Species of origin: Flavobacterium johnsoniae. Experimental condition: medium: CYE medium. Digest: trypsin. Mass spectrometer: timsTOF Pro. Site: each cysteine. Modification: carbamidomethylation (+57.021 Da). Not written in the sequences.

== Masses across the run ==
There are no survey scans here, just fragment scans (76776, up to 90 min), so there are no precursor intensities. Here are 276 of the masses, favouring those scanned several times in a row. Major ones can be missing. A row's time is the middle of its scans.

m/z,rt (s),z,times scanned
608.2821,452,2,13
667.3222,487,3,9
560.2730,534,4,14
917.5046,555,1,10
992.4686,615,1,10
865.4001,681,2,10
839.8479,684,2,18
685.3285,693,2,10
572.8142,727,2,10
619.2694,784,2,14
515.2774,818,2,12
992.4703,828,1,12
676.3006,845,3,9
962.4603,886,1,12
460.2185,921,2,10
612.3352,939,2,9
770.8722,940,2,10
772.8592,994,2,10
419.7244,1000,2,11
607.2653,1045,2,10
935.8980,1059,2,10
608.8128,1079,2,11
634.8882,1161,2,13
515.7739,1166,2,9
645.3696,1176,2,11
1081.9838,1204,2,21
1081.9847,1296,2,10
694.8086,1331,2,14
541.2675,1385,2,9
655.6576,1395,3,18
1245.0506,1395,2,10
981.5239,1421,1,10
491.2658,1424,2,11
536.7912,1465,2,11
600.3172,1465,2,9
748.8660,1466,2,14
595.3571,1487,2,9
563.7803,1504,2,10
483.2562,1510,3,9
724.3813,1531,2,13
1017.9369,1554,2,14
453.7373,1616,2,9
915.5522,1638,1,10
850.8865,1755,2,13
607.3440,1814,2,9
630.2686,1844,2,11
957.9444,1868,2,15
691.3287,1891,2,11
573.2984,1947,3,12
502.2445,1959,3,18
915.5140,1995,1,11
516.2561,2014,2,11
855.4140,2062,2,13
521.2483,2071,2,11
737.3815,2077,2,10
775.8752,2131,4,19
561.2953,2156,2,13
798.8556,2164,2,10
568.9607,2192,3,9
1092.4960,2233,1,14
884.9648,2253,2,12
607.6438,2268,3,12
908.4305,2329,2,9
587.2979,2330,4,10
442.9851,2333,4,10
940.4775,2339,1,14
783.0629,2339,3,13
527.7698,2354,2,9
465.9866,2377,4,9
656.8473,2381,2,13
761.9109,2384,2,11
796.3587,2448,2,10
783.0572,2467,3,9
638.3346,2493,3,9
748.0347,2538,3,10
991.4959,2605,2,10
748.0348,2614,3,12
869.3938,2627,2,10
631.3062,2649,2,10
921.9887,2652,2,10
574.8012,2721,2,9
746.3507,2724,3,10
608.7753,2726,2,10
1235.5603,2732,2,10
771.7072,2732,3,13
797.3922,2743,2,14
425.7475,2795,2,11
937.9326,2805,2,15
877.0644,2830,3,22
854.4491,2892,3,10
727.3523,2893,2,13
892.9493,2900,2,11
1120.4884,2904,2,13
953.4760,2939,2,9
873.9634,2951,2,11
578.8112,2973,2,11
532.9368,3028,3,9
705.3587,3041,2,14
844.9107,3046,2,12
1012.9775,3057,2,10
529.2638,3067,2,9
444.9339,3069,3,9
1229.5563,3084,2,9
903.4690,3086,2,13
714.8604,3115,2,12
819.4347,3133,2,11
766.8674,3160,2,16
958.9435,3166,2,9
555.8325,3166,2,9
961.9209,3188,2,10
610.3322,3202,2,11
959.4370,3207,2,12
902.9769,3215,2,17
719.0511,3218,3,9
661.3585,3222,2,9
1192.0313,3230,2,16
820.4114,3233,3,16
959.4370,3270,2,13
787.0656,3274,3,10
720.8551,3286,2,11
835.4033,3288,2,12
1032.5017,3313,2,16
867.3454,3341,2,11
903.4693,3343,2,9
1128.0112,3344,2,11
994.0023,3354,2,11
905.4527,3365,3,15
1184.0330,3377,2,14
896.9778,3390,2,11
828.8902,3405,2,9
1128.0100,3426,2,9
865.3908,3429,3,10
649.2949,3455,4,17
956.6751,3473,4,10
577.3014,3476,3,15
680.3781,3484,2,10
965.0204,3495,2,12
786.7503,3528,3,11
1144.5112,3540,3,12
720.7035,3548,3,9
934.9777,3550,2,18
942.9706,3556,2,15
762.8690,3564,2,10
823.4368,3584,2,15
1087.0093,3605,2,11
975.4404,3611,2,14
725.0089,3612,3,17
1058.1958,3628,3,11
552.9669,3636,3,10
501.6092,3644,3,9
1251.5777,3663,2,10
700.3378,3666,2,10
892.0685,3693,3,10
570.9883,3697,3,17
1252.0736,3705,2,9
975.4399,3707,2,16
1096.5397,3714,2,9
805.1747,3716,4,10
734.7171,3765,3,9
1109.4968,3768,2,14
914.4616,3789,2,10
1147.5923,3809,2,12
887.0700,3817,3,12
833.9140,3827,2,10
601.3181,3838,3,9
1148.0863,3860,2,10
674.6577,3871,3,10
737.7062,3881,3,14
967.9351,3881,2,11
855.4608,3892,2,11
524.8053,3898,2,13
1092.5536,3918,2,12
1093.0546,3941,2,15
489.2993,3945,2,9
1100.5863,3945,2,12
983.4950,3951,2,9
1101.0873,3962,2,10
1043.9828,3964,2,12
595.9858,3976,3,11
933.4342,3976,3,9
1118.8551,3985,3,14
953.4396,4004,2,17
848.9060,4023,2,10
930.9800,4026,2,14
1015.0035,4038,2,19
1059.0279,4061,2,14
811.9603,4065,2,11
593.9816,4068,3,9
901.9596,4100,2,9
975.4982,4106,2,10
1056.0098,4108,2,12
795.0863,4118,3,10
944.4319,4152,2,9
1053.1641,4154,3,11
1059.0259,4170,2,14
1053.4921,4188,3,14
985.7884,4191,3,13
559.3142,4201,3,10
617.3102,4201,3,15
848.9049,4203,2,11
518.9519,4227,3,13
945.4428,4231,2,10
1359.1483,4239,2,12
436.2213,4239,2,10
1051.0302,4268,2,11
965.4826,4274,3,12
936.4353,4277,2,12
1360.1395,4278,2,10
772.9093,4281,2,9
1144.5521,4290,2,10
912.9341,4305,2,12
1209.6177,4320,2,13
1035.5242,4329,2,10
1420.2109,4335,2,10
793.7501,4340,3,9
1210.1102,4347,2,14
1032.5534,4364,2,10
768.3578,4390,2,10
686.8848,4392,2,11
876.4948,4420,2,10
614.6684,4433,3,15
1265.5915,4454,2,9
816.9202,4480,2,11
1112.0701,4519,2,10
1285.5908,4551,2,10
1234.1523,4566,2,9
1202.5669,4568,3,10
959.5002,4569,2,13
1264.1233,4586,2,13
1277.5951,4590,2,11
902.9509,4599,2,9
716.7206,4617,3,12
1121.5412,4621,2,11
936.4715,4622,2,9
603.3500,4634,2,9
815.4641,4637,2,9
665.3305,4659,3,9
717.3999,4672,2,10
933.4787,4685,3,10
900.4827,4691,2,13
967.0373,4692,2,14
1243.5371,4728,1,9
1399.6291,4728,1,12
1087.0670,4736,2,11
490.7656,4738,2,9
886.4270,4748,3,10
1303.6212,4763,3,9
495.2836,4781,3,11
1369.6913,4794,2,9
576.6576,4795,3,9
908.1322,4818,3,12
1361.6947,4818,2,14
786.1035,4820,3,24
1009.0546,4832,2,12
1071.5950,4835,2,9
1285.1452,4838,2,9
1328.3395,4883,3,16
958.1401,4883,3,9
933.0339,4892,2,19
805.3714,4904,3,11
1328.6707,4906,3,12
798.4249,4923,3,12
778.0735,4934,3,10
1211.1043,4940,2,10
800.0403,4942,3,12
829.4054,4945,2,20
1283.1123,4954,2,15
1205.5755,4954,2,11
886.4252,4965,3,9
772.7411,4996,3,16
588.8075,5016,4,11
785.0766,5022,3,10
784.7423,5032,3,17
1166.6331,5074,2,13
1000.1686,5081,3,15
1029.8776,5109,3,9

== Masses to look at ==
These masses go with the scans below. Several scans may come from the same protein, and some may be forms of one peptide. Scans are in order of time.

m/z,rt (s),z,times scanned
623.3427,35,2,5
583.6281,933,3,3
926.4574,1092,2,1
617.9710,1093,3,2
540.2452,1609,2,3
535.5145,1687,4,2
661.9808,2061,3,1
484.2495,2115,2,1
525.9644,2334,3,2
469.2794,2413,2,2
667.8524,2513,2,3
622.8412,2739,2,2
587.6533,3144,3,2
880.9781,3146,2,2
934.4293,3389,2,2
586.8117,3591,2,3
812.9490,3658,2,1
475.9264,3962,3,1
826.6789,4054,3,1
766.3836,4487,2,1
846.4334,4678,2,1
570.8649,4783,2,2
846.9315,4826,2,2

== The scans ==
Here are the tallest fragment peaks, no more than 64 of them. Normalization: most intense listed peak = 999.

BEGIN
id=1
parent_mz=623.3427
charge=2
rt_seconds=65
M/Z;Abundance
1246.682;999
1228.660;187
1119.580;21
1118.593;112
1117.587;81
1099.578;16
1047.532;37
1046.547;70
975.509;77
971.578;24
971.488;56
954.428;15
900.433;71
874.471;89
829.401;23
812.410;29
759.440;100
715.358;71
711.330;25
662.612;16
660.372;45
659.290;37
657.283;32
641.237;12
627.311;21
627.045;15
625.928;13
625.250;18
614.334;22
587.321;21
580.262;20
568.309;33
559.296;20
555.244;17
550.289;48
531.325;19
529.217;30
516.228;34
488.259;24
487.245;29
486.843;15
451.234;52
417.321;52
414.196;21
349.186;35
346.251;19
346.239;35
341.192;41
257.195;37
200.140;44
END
Leading candidate: KAATDVENAAKK [firm]
From: Late embryogenesis abundant protein (SAMN05444388_101126, A0A1M6RQP1)
Peak assignments: b2 = 200.140, y2-H2O = 257.195, y3 = 346.251, b7-H2O²⁺ = 349.186, int. VENA = 414.196, b5 = 487.245, y9²⁺ = 488.259, y5 = 531.325, b11²⁺ = 550.289, y11²⁺ = 559.296, b6-H2O = 568.309, precursor-H2O²⁺ = 614.334, y6 = 660.372, b7 = 715.358, y7 = 759.440, b8 = 829.401, y8 = 874.471, b9 = 900.433, b10 = 971.488, y9 = 975.509, y10 = 1046.547, b11 = 1099.578, y11 = 1117.587, y11 M+1 = 1118.593

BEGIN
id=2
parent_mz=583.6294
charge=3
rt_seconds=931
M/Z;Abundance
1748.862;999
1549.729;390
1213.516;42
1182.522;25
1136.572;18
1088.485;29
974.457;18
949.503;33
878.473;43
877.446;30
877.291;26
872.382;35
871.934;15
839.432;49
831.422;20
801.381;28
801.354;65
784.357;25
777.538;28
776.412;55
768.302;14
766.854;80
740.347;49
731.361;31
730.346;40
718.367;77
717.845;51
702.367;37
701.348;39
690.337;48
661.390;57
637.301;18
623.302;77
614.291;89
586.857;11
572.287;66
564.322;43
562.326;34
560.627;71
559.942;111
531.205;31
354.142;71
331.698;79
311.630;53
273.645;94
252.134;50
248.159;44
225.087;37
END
Leading candidate: AKDATQN[+0.9840]AATDVKDATK [tentative]; alternatively AKDATQ[+0.9840]NAATDVKDATK [tentative]
From: Late embryogenesis abundant protein (SAMN05444388_101126, A0A1M6RQP1)
Peak assignments, taking the likeliest candidate: y2 = 248.159, y5 = 562.326, y12-NH3²⁺ = 623.302, y6 = 661.390, y14²⁺ = 717.845, b7 = 730.346, y15-NH3²⁺ = 766.854, y7 = 776.412, b8-NH3 = 784.357, b8 = 801.381, y16²⁺ = 839.432, y8 = 877.446, b11 = 1088.485, y15 = 1549.729, precursor = 1748.862

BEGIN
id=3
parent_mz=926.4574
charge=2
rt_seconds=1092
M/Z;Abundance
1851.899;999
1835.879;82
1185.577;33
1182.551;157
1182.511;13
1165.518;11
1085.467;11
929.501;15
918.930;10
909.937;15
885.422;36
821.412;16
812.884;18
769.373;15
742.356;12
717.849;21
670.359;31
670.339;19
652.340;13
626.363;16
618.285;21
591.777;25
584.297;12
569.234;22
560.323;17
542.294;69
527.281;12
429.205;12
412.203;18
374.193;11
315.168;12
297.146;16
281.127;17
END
Leading candidate: NLSNLQPAEGSTHNQNK [good]
From: Large ribosomal subunit protein uL15 (rplO, A5FN02)
Peak assignments: b3 = 315.168, b4 = 429.205, b5 = 542.294, y11²⁺ = 591.777, b6-H2O = 652.340, b6 = 670.359, y14²⁺ = 769.373, y15²⁺ = 812.884, b8-NH3 = 821.412, y8 = 885.422, y11-NH3 = 1165.518, y11 = 1182.551, precursor = 1851.899

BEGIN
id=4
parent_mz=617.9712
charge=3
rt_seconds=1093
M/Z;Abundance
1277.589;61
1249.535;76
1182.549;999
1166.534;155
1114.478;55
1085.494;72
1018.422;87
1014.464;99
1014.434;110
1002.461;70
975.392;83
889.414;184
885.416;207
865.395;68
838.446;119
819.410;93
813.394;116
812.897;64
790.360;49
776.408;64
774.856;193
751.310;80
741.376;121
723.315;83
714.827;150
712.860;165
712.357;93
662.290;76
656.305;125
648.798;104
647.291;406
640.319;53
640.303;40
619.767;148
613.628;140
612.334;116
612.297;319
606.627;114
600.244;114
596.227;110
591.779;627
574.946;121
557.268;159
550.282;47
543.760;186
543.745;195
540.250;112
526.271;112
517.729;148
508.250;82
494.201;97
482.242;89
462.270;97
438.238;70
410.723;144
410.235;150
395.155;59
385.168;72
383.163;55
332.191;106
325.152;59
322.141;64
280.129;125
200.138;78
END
Same neutral mass as scan 3, in a different charge state and at about the same time. The peaks in common include that scan's y8, y11, y11²⁺ and y15²⁺.
Leading candidate: NLSNLQPAEGSTHNQNK [firm]
From: Large ribosomal subunit protein uL15 (rplO, A5FN02)
Peak assignments: a2 = 200.138, y11²⁺ = 591.779, precursor-NH3³⁺ = 612.297, y5 = 640.319, y12-NH3²⁺ = 647.291, y13²⁺ = 712.357, y6 = 741.376, y15²⁺ = 812.897, y15²⁺ M+1 = 813.394, b8 = 838.446, y8 = 885.416, y9 = 1014.464, y10 = 1085.494, y11 = 1182.549

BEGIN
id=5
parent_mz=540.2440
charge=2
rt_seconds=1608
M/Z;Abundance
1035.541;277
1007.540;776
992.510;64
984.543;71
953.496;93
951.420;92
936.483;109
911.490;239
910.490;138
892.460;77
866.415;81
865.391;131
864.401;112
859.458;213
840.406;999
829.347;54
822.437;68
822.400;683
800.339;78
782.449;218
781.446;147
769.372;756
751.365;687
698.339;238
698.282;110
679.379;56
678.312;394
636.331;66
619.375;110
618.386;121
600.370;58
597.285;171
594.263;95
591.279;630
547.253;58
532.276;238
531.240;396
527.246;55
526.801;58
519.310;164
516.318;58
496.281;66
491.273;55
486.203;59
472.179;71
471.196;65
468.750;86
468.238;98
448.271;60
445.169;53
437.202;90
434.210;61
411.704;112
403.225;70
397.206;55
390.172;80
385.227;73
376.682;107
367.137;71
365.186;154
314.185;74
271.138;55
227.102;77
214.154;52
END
Leading candidate: QSWSPEMSK [firm]
From: NTE family protein (SAMN05444388_10988, A0A1M5S1J3)
Peak assignments: y3 = 365.186, b4-H2O = 471.196, b4-NH3 = 472.179, precursor-H2O²⁺ = 531.240, y5 = 591.279, y6 = 678.312, b6-NH3 = 698.282, y7 = 864.401, y8 = 951.420
Likely co-fragmented peptide: APEYVATVTK (2+, m/z 539.79): y5 = 519.310, y6 = 618.386, y7 = 781.446, y8 = 910.490, y9 = 1007.540

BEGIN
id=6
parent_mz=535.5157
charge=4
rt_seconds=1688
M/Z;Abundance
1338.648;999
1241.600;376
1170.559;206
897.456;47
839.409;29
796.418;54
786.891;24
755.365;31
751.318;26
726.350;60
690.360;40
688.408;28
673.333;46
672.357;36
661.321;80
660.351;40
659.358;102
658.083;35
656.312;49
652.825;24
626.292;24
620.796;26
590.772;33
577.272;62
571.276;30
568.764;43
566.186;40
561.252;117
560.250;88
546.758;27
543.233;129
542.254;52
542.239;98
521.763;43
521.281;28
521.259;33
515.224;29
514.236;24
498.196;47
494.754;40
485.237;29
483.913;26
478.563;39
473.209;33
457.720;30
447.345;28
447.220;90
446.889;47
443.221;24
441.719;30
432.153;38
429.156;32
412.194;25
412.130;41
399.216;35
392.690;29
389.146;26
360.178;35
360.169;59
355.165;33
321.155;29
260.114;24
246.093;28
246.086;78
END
Leading candidate: MNLSNLQPAEGSTHNQNKR [firm]
From: Large ribosomal subunit protein uL15 (rplO, A5FN02)
Peak assignments: b2 = 246.093, int. SNLQ = 443.221, y12³⁺ = 446.889, y9²⁺ = 521.259, b5-H2O = 542.239, b5 = 560.250, y10-NH3²⁺ = 577.272, b6-NH3 = 656.312, y5 = 659.358, y12-NH3²⁺ = 661.321, b6 = 673.333, y6 = 796.418, y7 = 897.456, y10 = 1170.559, y11 = 1241.600, y12 = 1338.648

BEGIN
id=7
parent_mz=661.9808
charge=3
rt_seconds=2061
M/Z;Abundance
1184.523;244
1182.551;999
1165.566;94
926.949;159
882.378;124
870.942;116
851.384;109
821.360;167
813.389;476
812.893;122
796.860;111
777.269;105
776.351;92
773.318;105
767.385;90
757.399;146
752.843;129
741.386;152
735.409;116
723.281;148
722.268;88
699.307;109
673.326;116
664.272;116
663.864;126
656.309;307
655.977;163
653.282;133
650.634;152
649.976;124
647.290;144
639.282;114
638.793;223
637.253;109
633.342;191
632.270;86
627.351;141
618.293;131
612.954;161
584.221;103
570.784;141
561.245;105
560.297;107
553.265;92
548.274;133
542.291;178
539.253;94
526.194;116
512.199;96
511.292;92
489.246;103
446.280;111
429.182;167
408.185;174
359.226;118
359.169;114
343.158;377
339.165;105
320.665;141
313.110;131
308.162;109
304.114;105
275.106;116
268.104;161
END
Leading candidate: no peptide assigned

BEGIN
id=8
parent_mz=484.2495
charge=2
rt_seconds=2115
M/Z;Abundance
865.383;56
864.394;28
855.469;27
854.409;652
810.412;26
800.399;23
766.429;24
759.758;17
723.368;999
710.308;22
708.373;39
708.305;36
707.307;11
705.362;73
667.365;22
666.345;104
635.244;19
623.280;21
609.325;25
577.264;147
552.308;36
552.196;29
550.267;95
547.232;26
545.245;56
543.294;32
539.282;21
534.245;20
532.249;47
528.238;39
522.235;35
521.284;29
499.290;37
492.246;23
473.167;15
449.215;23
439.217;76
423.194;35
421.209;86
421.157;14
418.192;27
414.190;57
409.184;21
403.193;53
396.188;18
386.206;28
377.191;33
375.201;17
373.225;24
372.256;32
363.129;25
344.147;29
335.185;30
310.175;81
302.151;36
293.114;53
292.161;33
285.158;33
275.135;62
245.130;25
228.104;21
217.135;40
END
Leading candidate: LMGGGLEYK [firm]
From: NTE family protein (SAMN05444388_10988, A0A1M5S1J3)
Peak assignments: a2 = 217.135, b2 = 245.130, int. GGGL = 285.158, int. EY = 293.114, b3 = 302.151, y2 = 310.175, y3-H2O = 421.209, y3 = 439.217, y4 = 552.308, y5 = 609.325, y6 = 666.345, y7-H2O = 705.362, y7 = 723.368, y8 = 854.409

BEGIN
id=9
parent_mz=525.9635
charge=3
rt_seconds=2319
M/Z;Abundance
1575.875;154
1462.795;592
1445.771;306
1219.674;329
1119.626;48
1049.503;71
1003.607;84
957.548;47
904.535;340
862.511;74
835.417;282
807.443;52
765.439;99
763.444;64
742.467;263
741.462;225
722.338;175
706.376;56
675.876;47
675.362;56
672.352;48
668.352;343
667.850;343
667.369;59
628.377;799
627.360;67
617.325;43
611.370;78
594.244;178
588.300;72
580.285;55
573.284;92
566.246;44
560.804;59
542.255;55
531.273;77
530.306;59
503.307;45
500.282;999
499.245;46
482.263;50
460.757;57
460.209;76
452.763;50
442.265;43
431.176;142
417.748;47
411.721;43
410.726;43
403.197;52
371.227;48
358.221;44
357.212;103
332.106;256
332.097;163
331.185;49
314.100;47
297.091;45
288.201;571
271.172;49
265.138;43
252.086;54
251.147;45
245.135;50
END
Leading candidate: IKDTDVYIKPDIR [firm]
From: NTE family protein (SAMN05444388_10988, A0A1M5S1J3)
Peak assignments: y2-NH3 = 271.172, y2 = 288.201, int. DTD-H2O = 314.100, int. DTD = 332.106, b3 = 357.212, y6²⁺ = 371.227, int. DTDV = 431.176, y7²⁺ = 452.763, y4-H2O = 482.263, y4 = 500.282, b5 = 573.284, y5 = 628.377, y11²⁺ = 667.850, y11²⁺ M+1 = 668.352, b6 = 672.352, y6 = 741.462, b7 = 835.417, y7 = 904.535, y8 = 1003.607, y10 = 1219.674, y12-NH3 = 1445.771, y12 = 1462.795, precursor = 1575.875

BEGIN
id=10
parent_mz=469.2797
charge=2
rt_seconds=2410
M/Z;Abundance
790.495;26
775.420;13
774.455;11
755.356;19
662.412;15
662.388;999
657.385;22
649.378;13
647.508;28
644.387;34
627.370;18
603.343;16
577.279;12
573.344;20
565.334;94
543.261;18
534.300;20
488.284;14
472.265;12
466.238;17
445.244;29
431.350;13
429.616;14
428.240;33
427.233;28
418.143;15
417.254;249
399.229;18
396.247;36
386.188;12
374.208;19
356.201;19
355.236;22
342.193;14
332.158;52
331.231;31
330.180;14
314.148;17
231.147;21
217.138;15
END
Leading candidate: FKPFSIAK [good]
From: NTE family protein (SAMN05444388_10988, A0A1M5S1J3)
Peak assignments: int. PFS-H2O = 314.148, y3 = 331.231, int. PFS = 332.158, b3-NH3 = 356.201, int. PFSI = 445.244, y5 = 565.334, y6-H2O = 644.387, y6 = 662.388, y7 = 790.495

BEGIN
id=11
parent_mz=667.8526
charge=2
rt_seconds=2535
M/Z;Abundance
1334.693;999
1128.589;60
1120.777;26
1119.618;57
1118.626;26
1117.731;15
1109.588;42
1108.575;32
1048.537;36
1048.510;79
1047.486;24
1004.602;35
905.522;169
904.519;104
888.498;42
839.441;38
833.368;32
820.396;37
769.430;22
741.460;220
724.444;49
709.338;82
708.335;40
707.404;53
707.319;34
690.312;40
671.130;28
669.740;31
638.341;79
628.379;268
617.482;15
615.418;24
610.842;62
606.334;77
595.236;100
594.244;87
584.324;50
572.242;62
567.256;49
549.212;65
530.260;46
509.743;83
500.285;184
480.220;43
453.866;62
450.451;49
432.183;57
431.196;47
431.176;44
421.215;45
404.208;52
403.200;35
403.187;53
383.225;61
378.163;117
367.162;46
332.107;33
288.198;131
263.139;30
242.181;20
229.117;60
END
Relative to scan 9, the neutral mass is about 241.18 Da lighter. Recurring here: that scan's y2, y4, y5, y6 and y7. Moved by the same mass: scan 9's b5 to 332.107 (b3 here), b6 to 431.176 (b4 here), b7 to 594.244 (b5 here).
Leading candidate: DTDVYIKPDIR [firm]
From: NTE family protein (SAMN05444388_10988, A0A1M5S1J3)
Peak assignments: y2 = 288.198, b3 = 332.107, int. DVY = 378.163, b4 = 431.176, y4 = 500.285, b5 = 594.244, y5 = 628.379, b6 = 707.319, y6-NH3 = 724.444, y6 = 741.460, y7 = 904.519, b9 = 1047.486, y9 = 1118.626, precursor = 1334.693

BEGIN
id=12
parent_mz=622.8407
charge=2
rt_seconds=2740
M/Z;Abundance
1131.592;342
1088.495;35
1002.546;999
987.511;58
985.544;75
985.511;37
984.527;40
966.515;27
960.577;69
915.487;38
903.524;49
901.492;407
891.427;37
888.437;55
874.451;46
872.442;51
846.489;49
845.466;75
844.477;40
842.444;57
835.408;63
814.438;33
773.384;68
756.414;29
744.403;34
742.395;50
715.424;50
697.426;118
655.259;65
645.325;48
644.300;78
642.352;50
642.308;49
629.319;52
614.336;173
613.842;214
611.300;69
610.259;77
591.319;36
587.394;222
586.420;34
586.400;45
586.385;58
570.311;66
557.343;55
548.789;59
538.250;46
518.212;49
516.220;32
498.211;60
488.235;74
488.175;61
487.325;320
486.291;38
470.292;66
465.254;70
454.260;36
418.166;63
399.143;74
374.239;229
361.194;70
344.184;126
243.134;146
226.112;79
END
Leading candidate: IETGEEVLLNK [firm]
From: NTE family protein (SAMN05444388_10988, A0A1M5S1J3)
Peak assignments: b2 = 243.134, b3 = 344.184, y3 = 374.239, y4-NH3 = 470.292, y4 = 487.325, y5 = 586.385, precursor-H2O²⁺ = 613.842, precursor-NH3²⁺ = 614.336, y6-H2O = 697.426, y6 = 715.424, y7 = 844.477, y8 = 901.492, b9-H2O = 966.515, b9 = 984.527, y9-NH3 = 985.511, y9 = 1002.546, y10 = 1131.592

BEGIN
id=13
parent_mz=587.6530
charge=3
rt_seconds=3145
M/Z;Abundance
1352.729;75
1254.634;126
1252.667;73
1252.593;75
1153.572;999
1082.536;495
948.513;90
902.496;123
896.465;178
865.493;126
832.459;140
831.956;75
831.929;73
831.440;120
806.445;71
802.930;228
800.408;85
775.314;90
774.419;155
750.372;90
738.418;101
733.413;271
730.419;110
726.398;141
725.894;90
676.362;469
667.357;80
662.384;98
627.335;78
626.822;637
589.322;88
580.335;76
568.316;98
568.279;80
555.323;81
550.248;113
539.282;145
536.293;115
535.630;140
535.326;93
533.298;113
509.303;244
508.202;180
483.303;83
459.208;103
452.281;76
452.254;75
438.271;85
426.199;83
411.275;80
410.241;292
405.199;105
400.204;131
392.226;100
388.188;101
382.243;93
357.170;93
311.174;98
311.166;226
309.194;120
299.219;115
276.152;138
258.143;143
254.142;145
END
Leading candidate: VGGPVVVADAYSLKEEK [firm]
From: PKD domain containing protein (Fjoh_1410, A5FK25)
Peak assignments: y2-H2O = 258.143, y2 = 276.152, b4 = 311.174, a5 = 382.243, b5-H2O = 392.226, y3 = 405.199, b5 = 410.241, b6 = 509.303, y4 = 533.298, y10-H2O²⁺ = 568.279, y11²⁺ = 626.822, y12-H2O²⁺ = 667.357, y12²⁺ = 676.362, y13²⁺ = 725.894, y13²⁺ M+1 = 726.398, y6 = 733.413, y14²⁺ = 774.419, y15²⁺ = 802.930, y16²⁺ = 831.440, b10 = 865.493, y7 = 896.465, y9 = 1082.536, y10 = 1153.572

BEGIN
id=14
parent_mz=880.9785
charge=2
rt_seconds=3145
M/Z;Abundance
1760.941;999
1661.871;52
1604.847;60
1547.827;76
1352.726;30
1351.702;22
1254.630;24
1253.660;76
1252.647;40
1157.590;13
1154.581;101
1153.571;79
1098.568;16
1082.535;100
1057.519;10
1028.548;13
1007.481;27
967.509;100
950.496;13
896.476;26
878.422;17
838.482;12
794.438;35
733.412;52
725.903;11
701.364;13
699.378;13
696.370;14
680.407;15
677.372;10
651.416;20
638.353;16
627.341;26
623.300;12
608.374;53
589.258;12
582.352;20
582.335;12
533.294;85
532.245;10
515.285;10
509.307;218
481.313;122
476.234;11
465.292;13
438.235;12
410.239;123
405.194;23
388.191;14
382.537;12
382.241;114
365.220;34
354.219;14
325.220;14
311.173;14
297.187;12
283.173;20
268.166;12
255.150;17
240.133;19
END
The same neutral mass as scan 13, at another charge and at about the same time. Shared peaks include scan 13's b6, y3, y4, y6, y7, y9, y10 and y13²⁺.
Leading candidate: VGGPVVVADAYSLKEEK [firm]
From: PKD domain containing protein (Fjoh_1410, A5FK25)
Peak assignments: b4 = 311.173, y3 = 405.194, b5 = 410.239, a6 = 481.313, b6 = 509.307, y4-H2O = 515.285, y4 = 533.294, b7 = 608.374, y13²⁺ = 725.903, y6 = 733.412, b9 = 794.438, y7 = 896.476, y8-NH3 = 950.496, y8 = 967.509, b11 = 1028.548, y9 = 1082.535, y10 = 1153.571, y10 M+1 = 1154.581, y11 = 1252.647, y12 = 1351.702, y14 = 1547.827, y15 = 1604.847, y16 = 1661.871, precursor = 1760.941

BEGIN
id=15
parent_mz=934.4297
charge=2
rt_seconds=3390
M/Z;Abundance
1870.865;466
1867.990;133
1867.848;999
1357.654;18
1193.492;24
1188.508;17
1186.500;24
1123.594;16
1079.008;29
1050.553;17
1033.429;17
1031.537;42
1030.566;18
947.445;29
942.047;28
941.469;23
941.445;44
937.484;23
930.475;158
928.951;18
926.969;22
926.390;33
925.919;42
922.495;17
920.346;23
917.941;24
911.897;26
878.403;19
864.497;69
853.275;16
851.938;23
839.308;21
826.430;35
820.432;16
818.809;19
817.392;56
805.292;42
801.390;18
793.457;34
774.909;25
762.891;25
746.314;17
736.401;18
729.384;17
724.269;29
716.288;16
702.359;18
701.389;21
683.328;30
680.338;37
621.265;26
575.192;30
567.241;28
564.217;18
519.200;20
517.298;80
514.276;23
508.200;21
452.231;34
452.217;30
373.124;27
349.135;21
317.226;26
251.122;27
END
Leading candidate: DSEDQTYVLHLDYNR [good]
From: HNH endonuclease (SAMN05444388_102204, A0A1M5IQ62)
Peak assignments: y3 = 452.231, y4 = 567.241, b5 = 575.192, y5 = 680.338, y11-H2O²⁺ = 702.359, y6 = 817.392, b7 = 839.308, b8-H2O = 920.346, precursor-NH3²⁺ = 925.919, y7 = 930.475, b9-H2O = 1033.429, b10 = 1188.508, precursor = 1867.848

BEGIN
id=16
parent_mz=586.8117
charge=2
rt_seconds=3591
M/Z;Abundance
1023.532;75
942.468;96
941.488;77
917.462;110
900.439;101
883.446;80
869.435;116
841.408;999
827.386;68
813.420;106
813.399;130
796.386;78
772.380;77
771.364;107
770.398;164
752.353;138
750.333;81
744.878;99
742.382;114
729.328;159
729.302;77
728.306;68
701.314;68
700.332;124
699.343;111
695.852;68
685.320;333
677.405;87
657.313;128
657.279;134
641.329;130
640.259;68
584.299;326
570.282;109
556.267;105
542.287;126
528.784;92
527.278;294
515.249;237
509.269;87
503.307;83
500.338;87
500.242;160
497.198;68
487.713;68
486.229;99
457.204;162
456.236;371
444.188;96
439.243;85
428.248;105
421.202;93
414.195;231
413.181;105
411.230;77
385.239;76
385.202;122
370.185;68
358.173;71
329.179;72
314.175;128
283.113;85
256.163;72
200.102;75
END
Leading candidate: AAIEAAGGEAVTI [firm]
From: Large ribosomal subunit protein uL15 (rplO, A5FN02)
Peak assignments: int. AAG = 200.102, b3 = 256.163, b4 = 385.202, y4-H2O = 385.239, a5 = 428.248, b5 = 456.236, b6-H2O = 509.269, b6 = 527.278, b7 = 584.299, b8 = 641.329, b9-H2O = 752.353, y9-H2O = 770.398, a10 = 813.399, b10 = 841.408, y10 = 917.462

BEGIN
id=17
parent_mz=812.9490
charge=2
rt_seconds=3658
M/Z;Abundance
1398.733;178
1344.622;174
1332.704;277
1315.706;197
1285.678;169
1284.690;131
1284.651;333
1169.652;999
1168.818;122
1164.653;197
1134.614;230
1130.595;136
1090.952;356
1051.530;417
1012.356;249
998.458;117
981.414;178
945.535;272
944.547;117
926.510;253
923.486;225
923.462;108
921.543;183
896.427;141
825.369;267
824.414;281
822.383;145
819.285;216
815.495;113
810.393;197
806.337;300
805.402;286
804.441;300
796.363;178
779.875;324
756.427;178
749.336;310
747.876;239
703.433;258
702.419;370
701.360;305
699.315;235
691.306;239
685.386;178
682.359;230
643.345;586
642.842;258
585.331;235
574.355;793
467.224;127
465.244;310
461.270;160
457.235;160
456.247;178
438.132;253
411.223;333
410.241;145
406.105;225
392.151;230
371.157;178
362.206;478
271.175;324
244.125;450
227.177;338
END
Leading candidate: LLNDPEQLQLVSQK [firm]
From: DNA repair protein RecN (SAMN05444388_104111, A0A1M5MB98)
Peak assignments: b2 = 227.177, y3 = 362.206, b4 = 456.247, y4 = 461.270, y5 = 574.355, y10²⁺ = 585.331, y11²⁺ = 642.842, y6-NH3 = 685.386, y6 = 702.419, precursor-NH3²⁺ = 804.441, b7 = 810.393, y7 = 815.495, b8 = 923.486, b9 = 1051.530, y10 = 1169.652, y11 = 1284.690, b12-H2O = 1332.704, y12 = 1398.733

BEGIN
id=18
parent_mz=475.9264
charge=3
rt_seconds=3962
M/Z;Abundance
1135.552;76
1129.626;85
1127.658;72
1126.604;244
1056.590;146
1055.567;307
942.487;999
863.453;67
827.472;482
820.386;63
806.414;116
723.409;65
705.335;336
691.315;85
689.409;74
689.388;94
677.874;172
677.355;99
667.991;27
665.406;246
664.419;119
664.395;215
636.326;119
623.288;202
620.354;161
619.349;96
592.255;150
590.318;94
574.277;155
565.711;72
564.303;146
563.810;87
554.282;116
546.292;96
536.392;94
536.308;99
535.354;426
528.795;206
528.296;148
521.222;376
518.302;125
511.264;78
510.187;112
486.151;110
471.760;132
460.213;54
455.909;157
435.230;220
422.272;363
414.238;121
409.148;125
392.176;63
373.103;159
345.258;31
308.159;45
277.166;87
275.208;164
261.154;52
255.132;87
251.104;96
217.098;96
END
Leading candidate: ADIALDYEIFKK [firm]
From: NTE family protein (SAMN05444388_10988, A0A1M5S1J3)
Peak assignments: y2 = 275.208, y6²⁺ = 414.238, y3 = 422.272, y7²⁺ = 471.760, int. LDYE = 521.222, y8²⁺ = 528.296, y4 = 535.354, y9²⁺ = 563.810, y10²⁺ = 620.354, y5 = 664.395, y11²⁺ = 677.874, y6 = 827.472, y7 = 942.487, y8 = 1055.567, y9 = 1126.604

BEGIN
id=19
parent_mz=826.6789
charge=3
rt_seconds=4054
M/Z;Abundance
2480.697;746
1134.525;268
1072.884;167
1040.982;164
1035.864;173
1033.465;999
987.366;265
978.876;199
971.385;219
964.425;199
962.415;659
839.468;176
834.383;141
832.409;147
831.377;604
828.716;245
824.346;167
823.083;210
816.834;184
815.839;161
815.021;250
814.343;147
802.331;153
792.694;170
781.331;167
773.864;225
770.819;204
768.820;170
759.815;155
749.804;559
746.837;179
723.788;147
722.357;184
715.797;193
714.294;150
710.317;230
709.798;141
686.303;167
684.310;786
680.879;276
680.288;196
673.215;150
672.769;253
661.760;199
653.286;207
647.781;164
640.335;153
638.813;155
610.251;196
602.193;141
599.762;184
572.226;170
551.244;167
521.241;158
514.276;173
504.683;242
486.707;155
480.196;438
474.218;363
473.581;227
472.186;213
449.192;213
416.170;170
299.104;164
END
Leading candidate: CSHGCTVGQLDETAMFYMQSR [good]
From: Iron-regulated ABC transporter permease protein SufD (SAMN05444388_101762, A0A1M5H9W3)
Peak assignments: y4 = 521.241, b5 = 602.193, b12²⁺ = 672.769, y5 = 684.310, b13-H2O²⁺ = 714.294, b14-H2O²⁺ = 749.804, y6-NH3 = 814.343, b15²⁺ = 824.346, y6 = 831.377, y7 = 962.415, b9 = 987.366, y8 = 1033.465, y9 = 1134.525

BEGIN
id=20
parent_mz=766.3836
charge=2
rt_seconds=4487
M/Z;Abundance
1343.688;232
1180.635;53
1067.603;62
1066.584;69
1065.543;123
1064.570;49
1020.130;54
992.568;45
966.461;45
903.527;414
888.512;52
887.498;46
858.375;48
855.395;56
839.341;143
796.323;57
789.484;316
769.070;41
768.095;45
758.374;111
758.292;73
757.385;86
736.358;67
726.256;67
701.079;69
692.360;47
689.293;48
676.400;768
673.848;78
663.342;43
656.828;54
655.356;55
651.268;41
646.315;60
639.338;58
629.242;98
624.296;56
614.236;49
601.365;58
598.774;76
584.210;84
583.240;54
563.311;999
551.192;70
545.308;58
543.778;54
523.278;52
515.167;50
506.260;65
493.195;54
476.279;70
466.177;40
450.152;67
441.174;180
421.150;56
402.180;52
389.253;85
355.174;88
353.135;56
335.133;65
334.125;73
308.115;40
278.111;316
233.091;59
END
Leading candidate: GMYNYNLLSSLTR [firm]
From: NTE family protein (SAMN05444388_10988, A0A1M5S1J3)
Peak assignments: int. YN = 278.111, b3-H2O = 334.125, y3 = 389.253, b4 = 466.177, y4 = 476.279, y5-H2O = 545.308, y5 = 563.311, b5 = 629.242, y11-H2O²⁺ = 663.342, y6 = 676.400, b6-NH3 = 726.256, precursor-H2O²⁺ = 757.385, y7 = 789.484, b7-NH3 = 839.341, y8 = 903.527, y9 = 1066.584, y10 = 1180.635, y11 = 1343.688

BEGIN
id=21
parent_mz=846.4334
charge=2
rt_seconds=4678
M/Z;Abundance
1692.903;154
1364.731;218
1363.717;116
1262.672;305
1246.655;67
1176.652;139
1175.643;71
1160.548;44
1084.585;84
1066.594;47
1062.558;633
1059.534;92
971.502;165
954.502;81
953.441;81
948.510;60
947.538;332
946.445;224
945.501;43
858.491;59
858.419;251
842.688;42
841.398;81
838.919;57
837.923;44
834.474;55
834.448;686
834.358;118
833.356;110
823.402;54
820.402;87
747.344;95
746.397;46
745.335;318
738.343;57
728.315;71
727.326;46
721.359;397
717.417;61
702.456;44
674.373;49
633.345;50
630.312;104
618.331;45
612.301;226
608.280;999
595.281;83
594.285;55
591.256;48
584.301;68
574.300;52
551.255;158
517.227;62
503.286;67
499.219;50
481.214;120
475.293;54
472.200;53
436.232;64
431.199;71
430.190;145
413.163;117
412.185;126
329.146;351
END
Leading candidate: NDVTSLDIILGDNFR [firm]
From: NTE family protein (SAMN05444388_10988, A0A1M5S1J3)
Peak assignments: b3 = 329.146, b4-H2O = 412.185, b4-NH3 = 413.163, b4 = 430.190, y3 = 436.232, b5-H2O = 499.219, b5 = 517.227, y4 = 551.255, y5-NH3 = 591.256, y5 = 608.280, b6-H2O = 612.301, b6 = 630.312, y6 = 721.359, b7-H2O = 727.326, b7-NH3 = 728.315, b7 = 745.335, y7 = 834.448, precursor-NH3²⁺ = 837.923, b8-NH3 = 841.398, b8 = 858.419, y8 = 947.538, b9 = 971.502, y9 = 1062.558, b10-H2O = 1066.594, b10 = 1084.585, y10 = 1175.643, y11 = 1262.672, y12 = 1363.717

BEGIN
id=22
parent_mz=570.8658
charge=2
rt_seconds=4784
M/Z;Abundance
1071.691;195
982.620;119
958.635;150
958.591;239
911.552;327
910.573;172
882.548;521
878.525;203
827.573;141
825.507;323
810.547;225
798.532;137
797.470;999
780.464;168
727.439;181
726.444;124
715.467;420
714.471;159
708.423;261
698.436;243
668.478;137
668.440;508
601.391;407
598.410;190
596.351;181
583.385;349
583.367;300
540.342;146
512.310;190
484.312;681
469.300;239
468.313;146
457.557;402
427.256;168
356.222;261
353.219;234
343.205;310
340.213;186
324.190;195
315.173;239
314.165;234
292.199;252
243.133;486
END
Leading candidate: ALEIIKELVL [firm]
From: thioredoxin-dependent peroxiredoxin (Fjoh_0267, A5FNA8)
Peak assignments: y5-H2O²⁺ = 292.199, int. LEI = 356.222, b4 = 427.256, int. LEII = 469.300, int. EIIK = 484.312, b5 = 540.342, y5-H2O = 583.385, y5 = 601.391, b6 = 668.440, y6 = 714.471, b7-NH3 = 780.464, b7 = 797.470, y7-NH3 = 810.547, y7 = 827.573, b8 = 910.573

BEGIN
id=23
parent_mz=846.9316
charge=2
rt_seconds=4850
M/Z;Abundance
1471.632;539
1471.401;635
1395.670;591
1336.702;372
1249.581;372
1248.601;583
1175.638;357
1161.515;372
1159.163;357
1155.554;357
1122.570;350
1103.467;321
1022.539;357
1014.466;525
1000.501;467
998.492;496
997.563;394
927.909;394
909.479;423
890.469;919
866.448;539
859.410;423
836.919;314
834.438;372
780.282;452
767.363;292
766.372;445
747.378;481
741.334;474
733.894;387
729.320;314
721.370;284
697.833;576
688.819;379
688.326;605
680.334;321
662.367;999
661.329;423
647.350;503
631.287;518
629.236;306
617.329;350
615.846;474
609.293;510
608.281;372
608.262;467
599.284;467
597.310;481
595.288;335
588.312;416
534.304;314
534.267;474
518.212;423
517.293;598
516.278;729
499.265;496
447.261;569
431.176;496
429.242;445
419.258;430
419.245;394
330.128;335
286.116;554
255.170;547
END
Against scan 21, this peptide measures about 1.00 Da heavier. Recurring here: scan 21's y5, y6, y7 and y10. Shifted by that mass: that scan's b4 to 431.176, b5 to 518.212, b8 to 859.410.
Leading candidate: N[+0.9840]DVTSLDIILGDNFR [fair]
From: NTE family protein (SAMN05444388_10988, A0A1M5S1J3), if the peptide is right
Peak assignments: b3 = 330.128, b4 = 431.176, b5 = 518.212, y5 = 608.281, b6 = 631.287, y6 = 721.370, y7 = 834.438, b8 = 859.410, y10 = 1175.638

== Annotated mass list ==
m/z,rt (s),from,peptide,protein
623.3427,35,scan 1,KAATDVENAAKK,Late embryogenesis abundant protein (A0A1M6RQP1)
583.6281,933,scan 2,AKDATQN[+0.9840]AATDVKDATK (site uncertain),Late embryogenesis abundant protein (A0A1M6RQP1)
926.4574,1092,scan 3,NLSNLQPAEGSTHNQNK,rplO
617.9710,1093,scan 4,NLSNLQPAEGSTHNQNK,rplO
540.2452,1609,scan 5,QSWSPEMSK,NTE family protein (A0A1M5S1J3)
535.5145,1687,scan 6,MNLSNLQPAEGSTHNQNKR,rplO
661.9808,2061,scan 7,unlabelled,-
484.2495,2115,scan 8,LMGGGLEYK,NTE family protein (A0A1M5S1J3)
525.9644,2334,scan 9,IKDTDVYIKPDIR,NTE family protein (A0A1M5S1J3)
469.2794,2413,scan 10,FKPFSIAK,NTE family protein (A0A1M5S1J3)
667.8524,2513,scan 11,DTDVYIKPDIR,NTE family protein (A0A1M5S1J3)
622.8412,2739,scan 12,IETGEEVLLNK,NTE family protein (A0A1M5S1J3)
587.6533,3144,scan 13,VGGPVVVADAYSLKEEK,PKD domain containing protein (A5FK25)
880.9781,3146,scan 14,VGGPVVVADAYSLKEEK,PKD domain containing protein (A5FK25)
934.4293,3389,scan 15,DSEDQTYVLHLDYNR,HNH endonuclease (A0A1M5IQ62)
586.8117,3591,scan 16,AAIEAAGGEAVTI,rplO
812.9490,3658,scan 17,LLNDPEQLQLVSQK,DNA repair protein RecN (A0A1M5MB98)
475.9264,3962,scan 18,ADIALDYEIFKK,NTE family protein (A0A1M5S1J3)
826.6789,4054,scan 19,CSHGCTVGQLDETAMFYMQSR,Iron-regulated ABC transporter permease protein SufD (A0A1M5H9W3)
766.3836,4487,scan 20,GMYNYNLLSSLTR,NTE family protein (A0A1M5S1J3)
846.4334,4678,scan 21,NDVTSLDIILGDNFR,NTE family protein (A0A1M5S1J3)
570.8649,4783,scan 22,ALEIIKELVL,thioredoxin-dependent peroxiredoxin (A5FNA8)
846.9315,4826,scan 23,N[+0.9840]DVTSLDIILGDNFR (uncertain),"NTE family protein (A0A1M5S1J3), if the peptide is right"

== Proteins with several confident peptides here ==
- Scans 1 and 2: 2 peptides of Late embryogenesis abundant protein (SAMN05444388_101126, A0A1M6RQP1). These scans cover residues 64-92 of its 132 residues.
- Scans 3, 4, 6 and 16: 3 peptides of Large ribosomal subunit protein uL15 (rplO, A5FN02). These scans cover residues 1-19 and 138-150 of its 150 residues.
- Scans 5, 8, 9, 10, 11, 12, 18, 20 and 21: 9 peptides of NTE family protein (SAMN05444388_10988, A0A1M5S1J3). These scans cover residues 160-172, 194-204, 291-303, 457-471, 538-546, 608-615, 682-693 and 741-749 of its 760 residues. Scan 23 may belong here too.